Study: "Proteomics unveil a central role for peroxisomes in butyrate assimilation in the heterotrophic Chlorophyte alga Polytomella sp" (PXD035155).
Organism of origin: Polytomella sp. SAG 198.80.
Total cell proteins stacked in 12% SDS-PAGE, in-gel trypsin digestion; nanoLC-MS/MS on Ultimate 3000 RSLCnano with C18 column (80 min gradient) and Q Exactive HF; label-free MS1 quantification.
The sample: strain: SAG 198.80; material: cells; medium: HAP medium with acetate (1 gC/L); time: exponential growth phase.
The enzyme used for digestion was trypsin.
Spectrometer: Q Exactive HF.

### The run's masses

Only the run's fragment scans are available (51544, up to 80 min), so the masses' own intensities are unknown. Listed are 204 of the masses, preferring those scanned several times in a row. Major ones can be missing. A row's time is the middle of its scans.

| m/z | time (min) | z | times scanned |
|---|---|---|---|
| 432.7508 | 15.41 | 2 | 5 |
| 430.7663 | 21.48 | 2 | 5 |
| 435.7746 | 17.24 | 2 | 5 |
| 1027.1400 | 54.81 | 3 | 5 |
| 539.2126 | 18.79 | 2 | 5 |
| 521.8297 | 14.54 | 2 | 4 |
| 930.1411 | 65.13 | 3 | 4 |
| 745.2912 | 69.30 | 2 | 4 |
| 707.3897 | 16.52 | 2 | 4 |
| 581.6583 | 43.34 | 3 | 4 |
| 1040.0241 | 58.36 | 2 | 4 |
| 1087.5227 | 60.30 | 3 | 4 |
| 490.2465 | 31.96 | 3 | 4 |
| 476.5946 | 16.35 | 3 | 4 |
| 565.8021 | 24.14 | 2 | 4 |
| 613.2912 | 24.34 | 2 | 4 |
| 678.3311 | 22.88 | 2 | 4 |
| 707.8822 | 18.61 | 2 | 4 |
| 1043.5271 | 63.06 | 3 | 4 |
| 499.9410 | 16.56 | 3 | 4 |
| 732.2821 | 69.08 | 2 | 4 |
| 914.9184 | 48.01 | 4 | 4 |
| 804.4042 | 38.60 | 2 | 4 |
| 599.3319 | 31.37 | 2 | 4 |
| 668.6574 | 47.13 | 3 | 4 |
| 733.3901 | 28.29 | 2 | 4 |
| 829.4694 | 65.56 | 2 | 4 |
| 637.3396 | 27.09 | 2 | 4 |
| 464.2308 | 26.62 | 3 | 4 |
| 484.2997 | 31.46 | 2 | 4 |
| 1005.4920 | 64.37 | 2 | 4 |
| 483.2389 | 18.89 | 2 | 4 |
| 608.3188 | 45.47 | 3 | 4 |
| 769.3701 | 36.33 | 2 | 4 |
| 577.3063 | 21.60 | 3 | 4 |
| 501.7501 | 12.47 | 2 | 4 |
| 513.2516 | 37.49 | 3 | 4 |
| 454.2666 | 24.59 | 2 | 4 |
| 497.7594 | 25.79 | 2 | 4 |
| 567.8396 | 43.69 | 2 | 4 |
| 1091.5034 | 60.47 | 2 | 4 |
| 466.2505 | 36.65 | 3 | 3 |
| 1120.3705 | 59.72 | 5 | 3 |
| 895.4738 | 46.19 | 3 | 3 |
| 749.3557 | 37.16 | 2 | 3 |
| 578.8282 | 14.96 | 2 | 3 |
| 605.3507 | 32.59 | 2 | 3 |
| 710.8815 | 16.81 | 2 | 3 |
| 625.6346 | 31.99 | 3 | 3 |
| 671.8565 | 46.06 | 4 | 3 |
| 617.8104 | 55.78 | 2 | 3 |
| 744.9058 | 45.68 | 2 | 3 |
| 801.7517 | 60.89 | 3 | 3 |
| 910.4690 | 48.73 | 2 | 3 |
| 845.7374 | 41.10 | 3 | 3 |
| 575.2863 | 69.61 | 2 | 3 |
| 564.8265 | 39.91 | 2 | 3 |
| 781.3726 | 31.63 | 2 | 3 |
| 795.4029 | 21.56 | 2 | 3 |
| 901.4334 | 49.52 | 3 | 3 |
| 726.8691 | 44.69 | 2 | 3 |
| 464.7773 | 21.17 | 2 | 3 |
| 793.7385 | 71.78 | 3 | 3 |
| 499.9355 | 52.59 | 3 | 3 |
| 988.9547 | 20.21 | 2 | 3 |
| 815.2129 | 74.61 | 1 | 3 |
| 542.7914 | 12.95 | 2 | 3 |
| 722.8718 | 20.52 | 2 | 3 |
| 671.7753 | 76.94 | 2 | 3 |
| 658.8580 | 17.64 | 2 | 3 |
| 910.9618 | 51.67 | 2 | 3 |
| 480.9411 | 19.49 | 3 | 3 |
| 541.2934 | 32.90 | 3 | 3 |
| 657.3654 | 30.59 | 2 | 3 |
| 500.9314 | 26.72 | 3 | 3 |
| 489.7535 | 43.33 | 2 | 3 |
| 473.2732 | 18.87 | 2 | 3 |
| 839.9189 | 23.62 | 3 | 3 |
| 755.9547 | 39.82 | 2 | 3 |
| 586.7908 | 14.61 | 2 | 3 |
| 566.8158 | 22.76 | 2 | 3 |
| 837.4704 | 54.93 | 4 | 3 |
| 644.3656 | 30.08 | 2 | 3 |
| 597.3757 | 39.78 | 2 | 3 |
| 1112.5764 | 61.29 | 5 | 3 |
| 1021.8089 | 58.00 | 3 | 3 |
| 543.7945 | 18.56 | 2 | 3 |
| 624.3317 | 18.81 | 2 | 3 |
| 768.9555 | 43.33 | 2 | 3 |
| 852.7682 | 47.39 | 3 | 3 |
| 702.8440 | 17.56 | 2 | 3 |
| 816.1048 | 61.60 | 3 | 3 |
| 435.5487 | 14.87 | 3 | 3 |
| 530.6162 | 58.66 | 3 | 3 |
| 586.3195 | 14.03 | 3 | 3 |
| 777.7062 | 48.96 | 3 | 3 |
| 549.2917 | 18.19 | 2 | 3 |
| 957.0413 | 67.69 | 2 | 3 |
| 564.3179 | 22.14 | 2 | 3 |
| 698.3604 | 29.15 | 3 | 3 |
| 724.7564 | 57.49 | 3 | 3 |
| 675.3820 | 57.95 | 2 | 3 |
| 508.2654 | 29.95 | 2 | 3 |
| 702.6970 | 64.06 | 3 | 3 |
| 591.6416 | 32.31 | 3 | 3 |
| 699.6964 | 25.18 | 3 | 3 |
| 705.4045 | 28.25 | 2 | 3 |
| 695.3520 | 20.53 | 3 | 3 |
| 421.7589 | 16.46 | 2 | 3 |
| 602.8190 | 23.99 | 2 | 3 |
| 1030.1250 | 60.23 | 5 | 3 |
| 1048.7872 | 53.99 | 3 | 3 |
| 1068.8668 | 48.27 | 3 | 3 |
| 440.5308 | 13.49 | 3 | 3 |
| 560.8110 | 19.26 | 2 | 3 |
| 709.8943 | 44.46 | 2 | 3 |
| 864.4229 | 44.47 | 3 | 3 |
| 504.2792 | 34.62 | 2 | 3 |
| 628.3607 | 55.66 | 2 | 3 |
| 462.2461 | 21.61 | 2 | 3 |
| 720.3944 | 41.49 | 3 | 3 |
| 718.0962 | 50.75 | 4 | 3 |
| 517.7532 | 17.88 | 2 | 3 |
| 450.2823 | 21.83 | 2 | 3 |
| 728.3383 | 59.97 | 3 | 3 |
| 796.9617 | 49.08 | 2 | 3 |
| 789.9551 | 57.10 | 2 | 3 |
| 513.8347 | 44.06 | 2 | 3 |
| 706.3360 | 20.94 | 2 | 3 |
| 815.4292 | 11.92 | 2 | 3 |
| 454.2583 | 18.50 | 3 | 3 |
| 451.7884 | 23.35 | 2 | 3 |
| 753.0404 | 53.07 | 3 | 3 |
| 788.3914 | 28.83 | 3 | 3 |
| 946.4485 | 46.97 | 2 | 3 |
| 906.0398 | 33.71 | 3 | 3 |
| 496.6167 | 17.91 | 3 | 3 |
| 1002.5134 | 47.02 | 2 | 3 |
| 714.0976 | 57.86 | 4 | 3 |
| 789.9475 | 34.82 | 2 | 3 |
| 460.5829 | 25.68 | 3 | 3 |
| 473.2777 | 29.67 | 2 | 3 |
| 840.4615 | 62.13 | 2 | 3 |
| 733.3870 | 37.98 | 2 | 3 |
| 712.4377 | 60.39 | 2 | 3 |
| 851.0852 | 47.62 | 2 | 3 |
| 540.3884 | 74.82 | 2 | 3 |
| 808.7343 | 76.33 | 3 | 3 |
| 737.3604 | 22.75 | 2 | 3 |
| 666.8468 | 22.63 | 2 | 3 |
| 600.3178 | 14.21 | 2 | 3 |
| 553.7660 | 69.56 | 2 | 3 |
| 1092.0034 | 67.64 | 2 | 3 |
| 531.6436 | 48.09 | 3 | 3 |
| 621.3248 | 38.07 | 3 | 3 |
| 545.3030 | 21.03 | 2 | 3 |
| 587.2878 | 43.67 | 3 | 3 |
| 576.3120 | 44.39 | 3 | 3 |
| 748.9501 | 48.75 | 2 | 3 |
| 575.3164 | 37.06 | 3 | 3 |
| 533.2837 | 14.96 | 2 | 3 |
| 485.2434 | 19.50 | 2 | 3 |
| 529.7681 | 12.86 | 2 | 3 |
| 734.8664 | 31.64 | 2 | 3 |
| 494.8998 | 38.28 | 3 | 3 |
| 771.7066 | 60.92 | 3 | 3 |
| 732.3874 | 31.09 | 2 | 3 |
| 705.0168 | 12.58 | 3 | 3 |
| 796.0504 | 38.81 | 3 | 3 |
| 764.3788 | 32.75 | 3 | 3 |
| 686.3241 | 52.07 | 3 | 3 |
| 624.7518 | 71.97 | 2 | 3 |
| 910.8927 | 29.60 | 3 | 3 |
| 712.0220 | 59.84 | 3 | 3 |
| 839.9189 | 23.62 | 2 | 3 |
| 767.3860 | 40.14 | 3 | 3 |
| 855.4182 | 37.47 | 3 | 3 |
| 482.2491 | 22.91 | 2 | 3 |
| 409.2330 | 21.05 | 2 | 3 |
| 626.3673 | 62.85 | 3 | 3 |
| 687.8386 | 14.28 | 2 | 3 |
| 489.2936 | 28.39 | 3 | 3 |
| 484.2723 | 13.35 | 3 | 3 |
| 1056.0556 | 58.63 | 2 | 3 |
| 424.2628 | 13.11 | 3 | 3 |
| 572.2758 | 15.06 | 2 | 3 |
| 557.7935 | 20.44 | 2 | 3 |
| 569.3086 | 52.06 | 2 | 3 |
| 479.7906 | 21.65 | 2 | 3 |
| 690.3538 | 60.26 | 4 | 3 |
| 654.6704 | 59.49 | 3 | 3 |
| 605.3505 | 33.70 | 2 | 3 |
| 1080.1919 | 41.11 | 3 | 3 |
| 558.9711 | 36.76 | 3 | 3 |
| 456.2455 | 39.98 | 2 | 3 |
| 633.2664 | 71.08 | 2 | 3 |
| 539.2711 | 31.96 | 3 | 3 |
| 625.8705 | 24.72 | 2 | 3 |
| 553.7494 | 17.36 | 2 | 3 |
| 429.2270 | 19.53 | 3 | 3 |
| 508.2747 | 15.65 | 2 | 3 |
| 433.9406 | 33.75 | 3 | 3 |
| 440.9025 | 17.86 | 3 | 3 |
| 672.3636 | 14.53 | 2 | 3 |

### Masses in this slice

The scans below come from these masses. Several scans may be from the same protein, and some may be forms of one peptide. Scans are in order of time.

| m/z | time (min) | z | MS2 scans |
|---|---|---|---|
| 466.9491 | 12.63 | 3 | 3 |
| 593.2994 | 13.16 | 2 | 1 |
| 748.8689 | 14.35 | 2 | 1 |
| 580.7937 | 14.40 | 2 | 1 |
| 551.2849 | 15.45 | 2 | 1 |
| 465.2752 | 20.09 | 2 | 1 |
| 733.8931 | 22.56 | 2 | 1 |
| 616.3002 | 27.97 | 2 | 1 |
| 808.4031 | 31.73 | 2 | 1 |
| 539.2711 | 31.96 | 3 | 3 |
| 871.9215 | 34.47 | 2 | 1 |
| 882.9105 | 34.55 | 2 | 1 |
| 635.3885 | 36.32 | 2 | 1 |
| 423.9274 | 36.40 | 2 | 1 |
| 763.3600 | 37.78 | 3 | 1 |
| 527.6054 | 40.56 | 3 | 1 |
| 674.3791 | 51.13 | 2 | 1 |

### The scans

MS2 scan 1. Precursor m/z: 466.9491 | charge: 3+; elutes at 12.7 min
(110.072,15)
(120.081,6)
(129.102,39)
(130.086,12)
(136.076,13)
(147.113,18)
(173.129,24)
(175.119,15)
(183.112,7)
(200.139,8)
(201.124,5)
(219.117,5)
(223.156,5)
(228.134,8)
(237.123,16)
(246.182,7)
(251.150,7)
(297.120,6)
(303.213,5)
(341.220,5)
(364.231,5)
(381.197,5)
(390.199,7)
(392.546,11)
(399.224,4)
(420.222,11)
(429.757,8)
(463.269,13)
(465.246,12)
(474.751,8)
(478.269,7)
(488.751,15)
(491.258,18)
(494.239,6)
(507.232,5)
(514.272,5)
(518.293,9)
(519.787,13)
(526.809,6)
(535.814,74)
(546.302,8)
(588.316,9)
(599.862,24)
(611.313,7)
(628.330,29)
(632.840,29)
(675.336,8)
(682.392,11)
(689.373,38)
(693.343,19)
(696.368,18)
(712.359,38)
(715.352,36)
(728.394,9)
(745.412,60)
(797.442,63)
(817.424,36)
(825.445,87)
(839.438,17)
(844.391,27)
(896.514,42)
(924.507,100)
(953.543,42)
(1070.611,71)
Match: not identified

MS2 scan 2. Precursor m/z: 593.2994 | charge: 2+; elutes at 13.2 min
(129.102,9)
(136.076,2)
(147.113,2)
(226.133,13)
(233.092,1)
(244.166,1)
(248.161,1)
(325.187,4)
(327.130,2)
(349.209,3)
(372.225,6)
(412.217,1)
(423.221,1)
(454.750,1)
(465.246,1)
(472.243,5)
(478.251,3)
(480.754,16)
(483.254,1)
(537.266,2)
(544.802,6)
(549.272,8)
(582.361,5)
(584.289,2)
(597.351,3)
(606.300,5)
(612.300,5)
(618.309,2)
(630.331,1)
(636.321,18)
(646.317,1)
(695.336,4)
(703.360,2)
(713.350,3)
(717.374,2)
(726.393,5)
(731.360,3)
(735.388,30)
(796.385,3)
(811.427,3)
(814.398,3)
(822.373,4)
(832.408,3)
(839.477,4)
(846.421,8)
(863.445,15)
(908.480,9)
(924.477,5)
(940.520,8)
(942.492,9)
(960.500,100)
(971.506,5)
Match: YNPNDPLPQK - 80%
From: Uncharacterized protein (PPAR00522_LOCUS1627, A0A7S0YA53, Polytomella parva), if the peptide is right
Explained peaks: 129.102 = y1-H2O | 136.076 = immonium Y | 147.113 = y1 | 372.225 = y3 | 454.750 = y8++ | 582.361 = y5 | 584.289 = precursor-H2O++ | 811.427 = y7 | 908.480 = y8

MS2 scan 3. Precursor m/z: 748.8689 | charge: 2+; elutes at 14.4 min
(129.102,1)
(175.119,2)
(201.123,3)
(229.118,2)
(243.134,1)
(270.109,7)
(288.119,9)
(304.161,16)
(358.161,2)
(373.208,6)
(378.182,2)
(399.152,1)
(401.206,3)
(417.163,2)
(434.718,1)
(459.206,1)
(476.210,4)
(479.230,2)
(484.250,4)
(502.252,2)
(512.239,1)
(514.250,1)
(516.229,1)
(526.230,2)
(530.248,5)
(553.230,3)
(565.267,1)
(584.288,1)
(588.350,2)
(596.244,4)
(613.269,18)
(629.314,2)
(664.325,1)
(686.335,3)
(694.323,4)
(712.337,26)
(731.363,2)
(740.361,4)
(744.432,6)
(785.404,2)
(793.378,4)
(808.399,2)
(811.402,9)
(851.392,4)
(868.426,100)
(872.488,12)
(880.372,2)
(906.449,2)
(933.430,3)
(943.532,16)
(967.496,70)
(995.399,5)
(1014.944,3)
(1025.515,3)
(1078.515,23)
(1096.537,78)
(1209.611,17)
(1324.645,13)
Match: ATDIEVGVVHGDER - 99%
From: Proteasome subunit alpha type (PPAR00522_LOCUS17007, A0A7S0VDM3, Polytomella parva)
Explained peaks: 175.119 = y1 | 201.123 = internal DI-CO | 229.118 = internal DI | 243.134 = internal IE | 270.109 = b3-H2O | 288.119 = b3 | 304.161 = y2 | 358.161 = internal DIE | 373.208 = a4 | 401.206 = b4 | 434.718 = y8++ | 459.206 = internal TDIE | 476.210 = y4 | 484.250 = y9++ | 502.252 = a5 | 512.239 = b5-H2O | 530.248 = b5 | 596.244 = y5-NH3 | 613.269 = y5 | 629.314 = b6 | 686.335 = b7 | 694.323 = y6-H2O | 712.337 = y6 | 740.361 = precursor-NH3++ | 785.404 = b8 | 811.402 = y7 | 868.426 = y8 | 967.496 = y9 | 1096.537 = y10 | 1209.611 = y11 | 1324.645 = y12

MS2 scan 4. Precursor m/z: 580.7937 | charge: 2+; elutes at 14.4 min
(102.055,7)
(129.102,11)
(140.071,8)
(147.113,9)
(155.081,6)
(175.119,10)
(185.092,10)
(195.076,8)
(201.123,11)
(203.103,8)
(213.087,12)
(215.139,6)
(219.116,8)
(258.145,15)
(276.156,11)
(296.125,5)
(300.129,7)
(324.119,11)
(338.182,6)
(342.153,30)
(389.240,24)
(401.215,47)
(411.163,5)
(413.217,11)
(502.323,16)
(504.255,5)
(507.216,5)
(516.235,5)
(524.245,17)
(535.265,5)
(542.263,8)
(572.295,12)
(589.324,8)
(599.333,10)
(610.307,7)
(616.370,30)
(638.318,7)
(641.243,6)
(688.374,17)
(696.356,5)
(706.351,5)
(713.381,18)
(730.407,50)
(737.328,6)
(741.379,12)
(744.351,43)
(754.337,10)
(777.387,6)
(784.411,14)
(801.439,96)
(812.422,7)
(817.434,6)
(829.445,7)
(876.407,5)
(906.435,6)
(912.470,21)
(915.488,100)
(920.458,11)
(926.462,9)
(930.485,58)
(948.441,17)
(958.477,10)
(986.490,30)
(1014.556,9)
Match: ETEANNLLEK - 99%
From: Proteasome subunit alpha type (PPAR00522_LOCUS17007, A0A7S0VDM3, Polytomella parva)
Explained peaks: 102.055 = a1 | 129.102 = y1-H2O | 147.113 = y1 | 203.103 = a2 | 213.087 = b2-H2O | 258.145 = y2-H2O | 276.156 = y2 | 300.129 = internal ANN | 389.240 = y3 | 413.217 = internal ANNL | 502.323 = y4 | 599.333 = y5-NH3 | 616.370 = y5 | 641.243 = b6-H2O | 713.381 = y6-NH3 | 730.407 = y6 | 754.337 = b7-H2O | 784.411 = y7-NH3 | 801.439 = y7 | 912.470 = y8-H2O | 930.485 = y8

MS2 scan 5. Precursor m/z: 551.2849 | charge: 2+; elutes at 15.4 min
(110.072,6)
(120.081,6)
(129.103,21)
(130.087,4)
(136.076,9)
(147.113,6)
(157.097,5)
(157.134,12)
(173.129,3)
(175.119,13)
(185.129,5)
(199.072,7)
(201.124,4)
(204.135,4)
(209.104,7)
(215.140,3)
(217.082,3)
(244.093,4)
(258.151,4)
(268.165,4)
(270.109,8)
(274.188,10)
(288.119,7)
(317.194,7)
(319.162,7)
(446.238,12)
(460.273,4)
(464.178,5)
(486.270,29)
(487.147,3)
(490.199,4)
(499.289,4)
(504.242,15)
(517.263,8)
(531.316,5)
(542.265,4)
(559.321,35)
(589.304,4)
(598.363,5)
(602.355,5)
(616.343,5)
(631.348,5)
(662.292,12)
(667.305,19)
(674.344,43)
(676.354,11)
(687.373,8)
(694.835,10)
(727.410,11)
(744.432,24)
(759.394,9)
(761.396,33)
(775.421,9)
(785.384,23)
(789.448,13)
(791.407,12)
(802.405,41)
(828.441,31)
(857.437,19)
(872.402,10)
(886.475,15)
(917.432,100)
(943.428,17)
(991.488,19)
Match: ALDQDLEAAR - 99%
From: ATP-dependent RNA helicase Ski2/MTR4 C-terminal domain-containing protein (PPAR00522_LOCUS15418, A0A7S0YKV1, Polytomella parva)
Explained peaks: 157.134 = a2 | 175.119 = y1 | 185.129 = b2 | 317.194 = y3 | 446.238 = y4 | 559.321 = y5 | 674.344 = y6 | 785.384 = y7-NH3 | 802.405 = y7 | 917.432 = y8

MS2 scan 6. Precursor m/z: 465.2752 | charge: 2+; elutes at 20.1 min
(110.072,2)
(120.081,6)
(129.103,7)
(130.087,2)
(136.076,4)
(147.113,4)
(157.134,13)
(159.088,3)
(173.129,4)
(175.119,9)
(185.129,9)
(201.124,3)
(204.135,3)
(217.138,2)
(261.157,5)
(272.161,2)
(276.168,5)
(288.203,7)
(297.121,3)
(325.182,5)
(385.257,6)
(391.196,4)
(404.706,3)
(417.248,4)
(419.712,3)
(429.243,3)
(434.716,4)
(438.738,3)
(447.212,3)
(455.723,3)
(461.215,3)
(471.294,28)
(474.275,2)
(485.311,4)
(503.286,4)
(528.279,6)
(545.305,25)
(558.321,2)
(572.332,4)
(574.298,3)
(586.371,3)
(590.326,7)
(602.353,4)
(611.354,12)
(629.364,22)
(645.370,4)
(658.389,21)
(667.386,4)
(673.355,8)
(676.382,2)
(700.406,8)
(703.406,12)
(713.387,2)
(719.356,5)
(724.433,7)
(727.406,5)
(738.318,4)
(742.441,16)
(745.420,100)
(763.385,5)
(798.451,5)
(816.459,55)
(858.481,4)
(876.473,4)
Match: LASLQELR - 99%
From: ATP-dependent RNA helicase Ski2/MTR4 C-terminal domain-containing protein (PPAR00522_LOCUS15418, A0A7S0YKV1, Polytomella parva)
Explained peaks: 157.134 = a2 | 173.129 = internal SL-CO | 175.119 = y1 | 185.129 = b2 | 201.124 = internal SL | 272.161 = b3 | 288.203 = y2 | 417.248 = y3 | 528.279 = y4-NH3 | 545.305 = y4 | 658.389 = y5 | 727.406 = y6-H2O | 745.420 = y6 | 798.451 = y7-H2O | 816.459 = y7

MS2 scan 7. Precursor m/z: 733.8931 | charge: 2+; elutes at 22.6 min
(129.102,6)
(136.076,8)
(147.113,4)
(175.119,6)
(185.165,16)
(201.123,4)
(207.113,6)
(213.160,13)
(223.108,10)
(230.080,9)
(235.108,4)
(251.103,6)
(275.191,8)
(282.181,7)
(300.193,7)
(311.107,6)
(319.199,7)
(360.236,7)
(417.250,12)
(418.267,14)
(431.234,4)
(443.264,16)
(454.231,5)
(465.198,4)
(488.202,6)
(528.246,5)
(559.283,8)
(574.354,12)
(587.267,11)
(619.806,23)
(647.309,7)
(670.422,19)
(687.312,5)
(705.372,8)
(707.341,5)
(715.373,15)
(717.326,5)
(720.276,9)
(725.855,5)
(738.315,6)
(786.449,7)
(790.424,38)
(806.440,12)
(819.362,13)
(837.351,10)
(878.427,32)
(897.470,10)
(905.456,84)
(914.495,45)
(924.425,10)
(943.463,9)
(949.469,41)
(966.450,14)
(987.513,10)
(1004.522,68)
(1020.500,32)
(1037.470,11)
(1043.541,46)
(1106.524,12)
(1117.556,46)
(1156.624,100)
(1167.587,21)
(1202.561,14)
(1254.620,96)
Match: VLSYVDSEGVVTAK - 99%
From: ATP-dependent RNA helicase Ski2/MTR4 C-terminal domain-containing protein (PPAR00522_LOCUS15418, A0A7S0YKV1, Polytomella parva)
Explained peaks: 129.102 = y1-H2O | 136.076 = immonium Y | 147.113 = y1 | 185.165 = a2 | 201.123 = y2-NH3 | 213.160 = b2 | 282.181 = b3-H2O | 300.193 = b3 | 319.199 = y3 | 418.267 = y4 | 465.198 = internal SYVD | 574.354 = y6 | 790.424 = y8 | 905.456 = y9 | 987.513 = y10-NH3 | 1004.522 = y10 | 1167.587 = y11 | 1254.620 = y12

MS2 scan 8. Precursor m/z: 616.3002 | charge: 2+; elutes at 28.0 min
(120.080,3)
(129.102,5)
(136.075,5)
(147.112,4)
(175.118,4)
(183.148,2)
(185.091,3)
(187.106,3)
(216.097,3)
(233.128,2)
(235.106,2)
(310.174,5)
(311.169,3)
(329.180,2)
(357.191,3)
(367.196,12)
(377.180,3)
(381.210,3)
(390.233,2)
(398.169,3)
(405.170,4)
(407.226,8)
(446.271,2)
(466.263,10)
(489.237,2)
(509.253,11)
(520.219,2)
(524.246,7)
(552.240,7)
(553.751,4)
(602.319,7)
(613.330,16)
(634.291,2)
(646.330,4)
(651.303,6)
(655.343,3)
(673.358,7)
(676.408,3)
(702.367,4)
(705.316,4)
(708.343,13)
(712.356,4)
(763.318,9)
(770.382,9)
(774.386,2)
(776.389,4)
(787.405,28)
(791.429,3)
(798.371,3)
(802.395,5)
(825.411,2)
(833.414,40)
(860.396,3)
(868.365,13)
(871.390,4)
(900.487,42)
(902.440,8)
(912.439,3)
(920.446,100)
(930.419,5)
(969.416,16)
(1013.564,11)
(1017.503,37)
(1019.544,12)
Match: VDPSGYFVGYK - 99%
From: Proteasome subunit alpha type (PPAR00522_LOCUS17007, A0A7S0VDM3, Polytomella parva)
Explained peaks: 120.080 = immonium F | 129.102 = y1-H2O | 136.075 = immonium Y | 147.112 = y1 | 185.091 = internal PS | 187.106 = a2 | 310.174 = y2 | 367.196 = y3 | 466.263 = y4 | 509.253 = y9++ | 552.240 = internal PSGYF | 613.330 = y5 | 776.389 = y6 | 833.414 = y7 | 902.440 = y8-H2O | 920.446 = y8 | 1017.503 = y9

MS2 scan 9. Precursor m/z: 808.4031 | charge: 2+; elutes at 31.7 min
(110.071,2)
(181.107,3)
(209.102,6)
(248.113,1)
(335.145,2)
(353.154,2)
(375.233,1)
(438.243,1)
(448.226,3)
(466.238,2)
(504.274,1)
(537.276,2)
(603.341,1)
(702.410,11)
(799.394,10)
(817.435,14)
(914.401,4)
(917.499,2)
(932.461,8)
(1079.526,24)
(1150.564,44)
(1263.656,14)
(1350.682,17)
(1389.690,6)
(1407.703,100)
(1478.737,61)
Match: HAGSIAFDDVVEISR - 99%
From: 60S ribosomal protein L12 (PPAR00522_LOCUS17377, A0A7S0YN76, Polytomella parva)
Explained peaks: 110.071 = immonium H | 181.107 = a2 | 209.102 = b2 | 248.113 = b3-H2O | 335.145 = b4-H2O | 353.154 = b4 | 375.233 = y3 | 438.243 = a5 | 448.226 = b5-H2O | 466.238 = b5 | 504.274 = y4 | 537.276 = b6 | 603.341 = y5 | 702.410 = y6 | 799.394 = precursor-H2O++ | 817.435 = y7 | 914.401 = b9 | 932.461 = y8 | 1079.526 = y9 | 1150.564 = y10 | 1263.656 = y11 | 1350.682 = y12 | 1389.690 = y13-H2O | 1407.703 = y13 | 1478.737 = y14

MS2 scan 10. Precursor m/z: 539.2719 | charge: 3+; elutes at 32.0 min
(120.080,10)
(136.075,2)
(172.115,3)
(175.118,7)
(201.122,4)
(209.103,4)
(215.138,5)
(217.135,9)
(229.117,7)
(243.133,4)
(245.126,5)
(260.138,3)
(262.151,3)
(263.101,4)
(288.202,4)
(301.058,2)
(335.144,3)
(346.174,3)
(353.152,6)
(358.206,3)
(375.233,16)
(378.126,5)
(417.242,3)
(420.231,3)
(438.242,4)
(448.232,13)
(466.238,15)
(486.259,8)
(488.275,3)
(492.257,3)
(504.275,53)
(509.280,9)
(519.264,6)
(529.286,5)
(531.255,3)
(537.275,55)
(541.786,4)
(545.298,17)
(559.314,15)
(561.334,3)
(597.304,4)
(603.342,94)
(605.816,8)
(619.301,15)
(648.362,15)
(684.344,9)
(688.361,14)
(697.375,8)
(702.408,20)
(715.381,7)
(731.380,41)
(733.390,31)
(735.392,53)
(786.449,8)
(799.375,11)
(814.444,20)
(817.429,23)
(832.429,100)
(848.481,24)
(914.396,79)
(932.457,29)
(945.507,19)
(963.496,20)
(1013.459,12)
The same neutral mass as scan 9, at another charge and at about the same time. The peaks in common include that scan's b6, b9, y3, y4, y5, y6, y7 and y8.
Match: HAGSIAFDDVVEISR - 99%
From: 60S ribosomal protein L12 (PPAR00522_LOCUS17377, A0A7S0YN76, Polytomella parva)
Explained peaks: 120.080 = immonium F | 175.118 = y1 | 201.122 = internal SI | 209.103 = b2 | 215.138 = internal EI-CO | 229.117 = internal VE | 243.133 = internal EI | 245.126 = y2-NH3 | 260.138 = b6-H2O++ | 262.151 = y2 | 263.101 = internal FD | 335.144 = b4-H2O | 353.152 = b4 | 358.206 = y3-NH3 | 375.233 = y3 | 378.126 = internal FDD | 438.242 = a5 | 448.232 = b5-H2O | 466.238 = b5 | 486.259 = y4-H2O | 504.275 = y4 | 509.280 = a6 | 519.264 = b6-H2O | 537.275 = b6 | 603.342 = y5 | 684.344 = b7 | 702.408 = y6 | 799.375 = b8 | 817.429 = y7 | 914.396 = b9 | 932.457 = y8 | 1013.459 = b10

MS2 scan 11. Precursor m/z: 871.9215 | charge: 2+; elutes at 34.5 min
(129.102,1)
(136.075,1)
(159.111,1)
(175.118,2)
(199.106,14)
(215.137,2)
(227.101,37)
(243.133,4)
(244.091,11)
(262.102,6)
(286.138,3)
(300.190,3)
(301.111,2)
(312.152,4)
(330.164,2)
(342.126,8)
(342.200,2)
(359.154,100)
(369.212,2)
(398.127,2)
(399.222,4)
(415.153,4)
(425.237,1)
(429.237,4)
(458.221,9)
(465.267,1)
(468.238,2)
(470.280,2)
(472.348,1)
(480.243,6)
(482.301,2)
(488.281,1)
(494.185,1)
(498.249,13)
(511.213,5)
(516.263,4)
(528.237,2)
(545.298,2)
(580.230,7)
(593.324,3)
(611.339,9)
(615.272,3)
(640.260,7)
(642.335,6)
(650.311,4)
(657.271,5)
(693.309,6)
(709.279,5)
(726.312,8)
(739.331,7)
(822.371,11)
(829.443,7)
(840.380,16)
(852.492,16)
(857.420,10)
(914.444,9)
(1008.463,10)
Match: SVIESINNGEIEVPEN - 99%
From: 60S ribosomal protein L12 (PPAR00522_LOCUS17377, A0A7S0YN76, Polytomella parva)
Explained peaks: 159.111 = a2 | 199.106 = internal PE-CO | 215.137 = internal IE-CO | 227.101 = internal PE | 243.133 = internal IE | 244.091 = y2-H2O | 262.102 = y2 | 300.190 = b3 | 301.111 = internal NGE | 312.152 = internal IES-H2O | 330.164 = internal IES | 342.126 = y3-NH3 | 342.200 = internal VIE | 359.154 = y3 | 415.153 = internal NNGE | 429.237 = b4 | 458.221 = y4 | 498.249 = b5-H2O | 516.263 = b5 | 611.339 = b6-H2O | 914.444 = b9

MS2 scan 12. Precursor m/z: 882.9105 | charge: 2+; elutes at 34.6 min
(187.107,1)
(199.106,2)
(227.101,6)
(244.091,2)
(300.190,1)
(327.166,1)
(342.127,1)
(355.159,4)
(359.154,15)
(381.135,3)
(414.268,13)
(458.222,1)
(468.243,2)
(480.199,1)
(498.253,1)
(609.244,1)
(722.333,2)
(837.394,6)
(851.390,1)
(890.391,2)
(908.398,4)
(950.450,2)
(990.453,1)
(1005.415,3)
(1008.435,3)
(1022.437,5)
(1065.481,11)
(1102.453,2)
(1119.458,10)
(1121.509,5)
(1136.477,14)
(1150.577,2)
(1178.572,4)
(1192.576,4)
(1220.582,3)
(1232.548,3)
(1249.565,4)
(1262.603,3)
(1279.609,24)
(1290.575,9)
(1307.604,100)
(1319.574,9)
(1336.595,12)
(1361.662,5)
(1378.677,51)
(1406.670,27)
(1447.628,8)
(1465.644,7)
Relative to scan 11, the neutral mass is about 21.98 Da heavier. Recurring here: scan 11's b3, y3 and y4.
Match: SVIESINNGEIEVPEN with a sodium ion in place of a proton (+21.982 Da); the site is not settled - 90%
From: 60S ribosomal protein L12 (PPAR00522_LOCUS17377, A0A7S0YN76, Polytomella parva)
Explained peaks: 187.107 = b2 | 199.106 = internal PE-CO | 227.101 = internal PE | 244.091 = y2-H2O | 300.190 = b3 | 342.127 = y3-NH3 | 359.154 = y3 | 458.222 = y4 | 498.253 = b5-H2O | 609.244 = y5 | 722.333 = y6 | 890.391 = y8-H2O | 908.398 = y8 | 1005.415 = y9-NH3 | 1022.437 = y9 | 1119.458 = y10-NH3 | 1136.477 = y10 | 1232.548 = y11-NH3 | 1249.565 = y11 | 1279.609 = a12 | 1290.575 = b12-NH3 | 1307.604 = b12 | 1319.574 = y12-NH3 | 1336.595 = y12 | 1378.677 = a13 | 1406.670 = b13 | 1447.628 = y13-H2O | 1465.644 = y13

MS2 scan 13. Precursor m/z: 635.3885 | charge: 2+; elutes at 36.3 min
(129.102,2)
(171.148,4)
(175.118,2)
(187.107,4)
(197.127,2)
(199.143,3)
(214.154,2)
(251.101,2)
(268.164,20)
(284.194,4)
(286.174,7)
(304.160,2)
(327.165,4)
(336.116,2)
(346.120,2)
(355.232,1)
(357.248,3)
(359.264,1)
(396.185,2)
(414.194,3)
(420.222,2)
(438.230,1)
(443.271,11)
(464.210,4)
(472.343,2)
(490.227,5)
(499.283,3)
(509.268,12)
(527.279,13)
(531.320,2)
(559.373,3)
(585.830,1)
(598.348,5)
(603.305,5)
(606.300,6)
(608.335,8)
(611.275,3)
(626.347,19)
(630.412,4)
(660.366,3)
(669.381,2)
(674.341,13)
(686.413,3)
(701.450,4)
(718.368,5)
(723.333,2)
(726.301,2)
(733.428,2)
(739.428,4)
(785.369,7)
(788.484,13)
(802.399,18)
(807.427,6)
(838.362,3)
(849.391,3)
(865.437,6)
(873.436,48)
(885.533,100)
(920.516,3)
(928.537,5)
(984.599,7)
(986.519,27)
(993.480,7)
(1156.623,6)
Match: VSVVPSAASLVIK - 99%
From: 60S ribosomal protein L12 (PPAR00522_LOCUS17377, A0A7S0YN76, Polytomella parva)
Explained peaks: 129.102 = y1-H2O | 187.107 = b2 | 268.164 = b3-H2O | 286.174 = b3 | 327.165 = internal PSAA | 359.264 = y3 | 414.194 = internal PSAAS | 443.271 = y9++ | 472.343 = y4 | 527.279 = internal PSAASL | 559.373 = y5 | 630.412 = y6 | 701.450 = y7 | 788.484 = y8 | 885.533 = y9 | 984.599 = y10
Looks chimeric with: LGIIAQALGEER (2+), giving 175.118 = y1 | 284.194 = b3 | 304.160 = y2 | 603.305 = y5 | 674.341 = y6 | 802.399 = y7 | 873.436 = y8 | 986.519 = y9 | 1156.623 = y11

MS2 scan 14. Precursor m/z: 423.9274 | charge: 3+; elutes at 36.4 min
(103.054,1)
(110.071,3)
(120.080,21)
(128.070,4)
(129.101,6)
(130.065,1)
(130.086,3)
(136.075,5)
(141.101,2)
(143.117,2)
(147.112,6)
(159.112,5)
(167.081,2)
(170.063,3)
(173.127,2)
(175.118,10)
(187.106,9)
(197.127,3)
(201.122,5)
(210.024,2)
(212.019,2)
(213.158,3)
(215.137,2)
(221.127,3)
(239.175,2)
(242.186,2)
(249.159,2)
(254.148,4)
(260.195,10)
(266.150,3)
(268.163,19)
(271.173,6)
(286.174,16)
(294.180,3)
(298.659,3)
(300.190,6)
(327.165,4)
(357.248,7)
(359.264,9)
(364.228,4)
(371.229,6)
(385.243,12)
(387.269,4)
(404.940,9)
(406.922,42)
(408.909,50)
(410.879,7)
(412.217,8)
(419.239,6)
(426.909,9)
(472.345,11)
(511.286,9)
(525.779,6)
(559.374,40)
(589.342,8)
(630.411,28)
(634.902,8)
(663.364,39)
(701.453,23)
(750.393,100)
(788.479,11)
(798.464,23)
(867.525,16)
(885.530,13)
The same neutral mass as scan 13, at another charge and at about the same time. Recurring here: scan 13's b3, y3, y4, y5, y6, y7, y8 and y9.
Match: VSVVPSAASLVIK - 99%
From: 60S ribosomal protein L12 (PPAR00522_LOCUS17377, A0A7S0YN76, Polytomella parva)
Explained peaks: 129.101 = y1-H2O | 130.086 = y1-NH3 | 147.112 = y1 | 159.112 = a2 | 187.106 = b2 | 242.186 = y2-H2O | 260.195 = y2 | 268.163 = b3-H2O | 286.174 = b3 | 300.190 = internal SLV | 327.165 = internal PSAA | 357.248 = a4 | 359.264 = y3 | 371.229 = internal ASLV | 385.243 = b4 | 472.345 = y4 | 559.374 = y5 | 630.411 = y6 | 701.453 = y7 | 788.479 = y8 | 867.525 = y9-H2O | 885.530 = y9

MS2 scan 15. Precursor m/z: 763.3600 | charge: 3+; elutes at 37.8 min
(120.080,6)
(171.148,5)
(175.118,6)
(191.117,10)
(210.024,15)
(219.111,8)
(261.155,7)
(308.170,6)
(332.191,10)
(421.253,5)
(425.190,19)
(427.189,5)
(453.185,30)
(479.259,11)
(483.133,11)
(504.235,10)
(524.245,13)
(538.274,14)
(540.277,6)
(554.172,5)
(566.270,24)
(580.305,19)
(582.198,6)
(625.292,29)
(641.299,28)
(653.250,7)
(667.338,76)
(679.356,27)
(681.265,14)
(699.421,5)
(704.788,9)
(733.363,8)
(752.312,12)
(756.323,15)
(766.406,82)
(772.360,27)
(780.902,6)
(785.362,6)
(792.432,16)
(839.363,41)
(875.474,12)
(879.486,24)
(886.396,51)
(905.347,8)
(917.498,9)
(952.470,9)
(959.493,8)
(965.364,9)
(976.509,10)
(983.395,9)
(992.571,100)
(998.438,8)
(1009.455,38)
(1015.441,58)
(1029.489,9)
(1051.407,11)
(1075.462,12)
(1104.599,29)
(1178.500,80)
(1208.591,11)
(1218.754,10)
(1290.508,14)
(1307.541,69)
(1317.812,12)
Match: not identified

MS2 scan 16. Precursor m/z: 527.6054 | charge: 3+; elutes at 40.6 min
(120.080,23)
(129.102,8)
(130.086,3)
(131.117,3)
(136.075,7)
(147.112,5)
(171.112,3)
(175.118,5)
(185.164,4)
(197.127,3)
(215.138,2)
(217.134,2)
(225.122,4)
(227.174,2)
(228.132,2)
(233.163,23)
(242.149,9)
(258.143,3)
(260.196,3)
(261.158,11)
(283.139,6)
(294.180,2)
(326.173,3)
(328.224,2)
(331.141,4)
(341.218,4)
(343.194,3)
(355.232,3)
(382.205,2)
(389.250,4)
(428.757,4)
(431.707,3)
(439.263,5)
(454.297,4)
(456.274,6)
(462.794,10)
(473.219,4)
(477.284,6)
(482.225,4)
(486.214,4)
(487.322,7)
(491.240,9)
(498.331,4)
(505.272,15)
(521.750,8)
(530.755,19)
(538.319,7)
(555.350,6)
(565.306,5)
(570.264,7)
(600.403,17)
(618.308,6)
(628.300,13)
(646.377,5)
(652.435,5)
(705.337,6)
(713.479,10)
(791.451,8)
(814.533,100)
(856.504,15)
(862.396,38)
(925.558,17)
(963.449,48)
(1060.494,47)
Match: FLLFPTSFHSEQK - 99%
From: Uncharacterized protein (PPAR00522_LOCUS5648, A0A7S0UU72, Polytomella parva)
Explained peaks: 120.080 = immonium F | 129.102 = y1-H2O | 130.086 = y1-NH3 | 147.112 = y1 | 227.174 = internal LL | 233.163 = a2 | 258.143 = y2-NH3 | 261.158 = b2 | 431.707 = y7++ | 473.219 = y8-H2O++ | 482.225 = y8++ | 491.240 = y4 | 521.750 = y9-H2O++ | 530.755 = y9++ | 570.264 = internal PTSFH | 628.300 = y5 | 862.396 = y7 | 963.449 = y8 | 1060.494 = y9

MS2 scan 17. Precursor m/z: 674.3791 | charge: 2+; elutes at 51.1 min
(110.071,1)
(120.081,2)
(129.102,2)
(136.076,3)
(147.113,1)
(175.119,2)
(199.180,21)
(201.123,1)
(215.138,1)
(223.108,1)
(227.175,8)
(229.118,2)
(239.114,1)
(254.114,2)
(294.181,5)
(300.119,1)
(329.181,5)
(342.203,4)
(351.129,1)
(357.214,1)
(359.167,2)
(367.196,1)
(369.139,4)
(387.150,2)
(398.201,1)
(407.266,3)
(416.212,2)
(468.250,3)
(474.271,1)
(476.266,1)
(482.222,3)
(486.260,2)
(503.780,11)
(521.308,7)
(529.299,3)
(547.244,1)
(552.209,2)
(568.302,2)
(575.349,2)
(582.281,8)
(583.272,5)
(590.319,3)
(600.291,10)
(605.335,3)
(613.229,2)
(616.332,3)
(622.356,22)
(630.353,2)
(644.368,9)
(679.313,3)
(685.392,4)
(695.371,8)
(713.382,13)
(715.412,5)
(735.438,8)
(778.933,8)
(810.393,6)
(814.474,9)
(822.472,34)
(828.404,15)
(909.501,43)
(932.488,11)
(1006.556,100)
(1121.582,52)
Match: LIDPSSITNIFK - 99%
From: Proteasome subunit alpha type (PPAR00522_LOCUS17007, A0A7S0VDM3, Polytomella parva)
Explained peaks: 120.081 = immonium F | 129.102 = y1-H2O | 147.113 = y1 | 199.180 = a2 | 201.123 = internal SI | 215.138 = internal IT | 227.175 = b2 | 229.118 = internal ID | 294.181 = y2 | 300.119 = internal DPS | 329.181 = internal ITN | 342.203 = b3 | 387.150 = internal DPSS | 407.266 = y3 | 416.212 = internal SITN | 503.780 = y9++ | 521.308 = y4 | 622.356 = y5 | 735.438 = y6 | 822.472 = y7 | 909.501 = y8 | 1006.556 = y9 | 1121.582 = y10

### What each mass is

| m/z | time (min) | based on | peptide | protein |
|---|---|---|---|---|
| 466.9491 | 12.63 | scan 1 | unassigned | - |
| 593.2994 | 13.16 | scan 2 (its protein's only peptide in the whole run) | YNPNDPLPQK (uncertain) | Uncharacterized protein (A0A7S0YA53), if the peptide is right (rests on one peptide) |
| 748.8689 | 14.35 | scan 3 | ATDIEVGVVHGDER | Proteasome subunit alpha type (A0A7S0VDM3) |
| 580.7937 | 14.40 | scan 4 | ETEANNLLEK | Proteasome subunit alpha type (A0A7S0VDM3) |
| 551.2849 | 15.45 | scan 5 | ALDQDLEAAR | ATP-dependent RNA helicase Ski2/MTR4 C-terminal domain-containing protein (A0A7S0YKV1) |
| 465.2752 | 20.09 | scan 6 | LASLQELR | ATP-dependent RNA helicase Ski2/MTR4 C-terminal domain-containing protein (A0A7S0YKV1) |
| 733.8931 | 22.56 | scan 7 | VLSYVDSEGVVTAK | ATP-dependent RNA helicase Ski2/MTR4 C-terminal domain-containing protein (A0A7S0YKV1) |
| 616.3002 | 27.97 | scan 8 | VDPSGYFVGYK | Proteasome subunit alpha type (A0A7S0VDM3) |
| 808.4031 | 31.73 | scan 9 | HAGSIAFDDVVEISR | 60S ribosomal protein L12 (A0A7S0YN76) |
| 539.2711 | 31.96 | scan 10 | HAGSIAFDDVVEISR | 60S ribosomal protein L12 (A0A7S0YN76) |
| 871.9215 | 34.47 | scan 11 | SVIESINNGEIEVPEN | 60S ribosomal protein L12 (A0A7S0YN76) |
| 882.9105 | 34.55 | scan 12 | SVIESINNGEIEVPEN, carrying a sodium ion in place of a proton (+21.982 Da) at an undetermined site | 60S ribosomal protein L12 (A0A7S0YN76) |
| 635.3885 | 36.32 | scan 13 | VSVVPSAASLVIK | 60S ribosomal protein L12 (A0A7S0YN76) |
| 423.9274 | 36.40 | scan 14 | VSVVPSAASLVIK | 60S ribosomal protein L12 (A0A7S0YN76) |
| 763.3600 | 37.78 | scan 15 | unassigned | - |
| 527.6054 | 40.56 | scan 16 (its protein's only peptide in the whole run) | FLLFPTSFHSEQK | Uncharacterized protein (A0A7S0UU72) (rests on one peptide) |
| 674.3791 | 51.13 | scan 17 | LIDPSSITNIFK | Proteasome subunit alpha type (A0A7S0VDM3) |

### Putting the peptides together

- Scans 3, 4, 8 and 17: 4 peptides of Proteasome subunit alpha type (PPAR00522_LOCUS17007, A0A7S0VDM3, Polytomella parva). These scans cover residues 59-70, 153-163, 171-180 and 211-224 of its 245 residues.
- Scans 5, 6 and 7: 3 peptides of ATP-dependent RNA helicase Ski2/MTR4 C-terminal domain-containing protein (PPAR00522_LOCUS15418, A0A7S0YKV1, Polytomella parva). These scans cover residues 63-80 and 104-117 of its 294 residues.
- Scans 9, 10, 11, 12, 13 and 14: 3 peptides of 60S ribosomal protein L12 (PPAR00522_LOCUS17377, A0A7S0YN76, Polytomella parva). These scans cover residues 72-84, 101-115 and 151-166 of its 166 residues.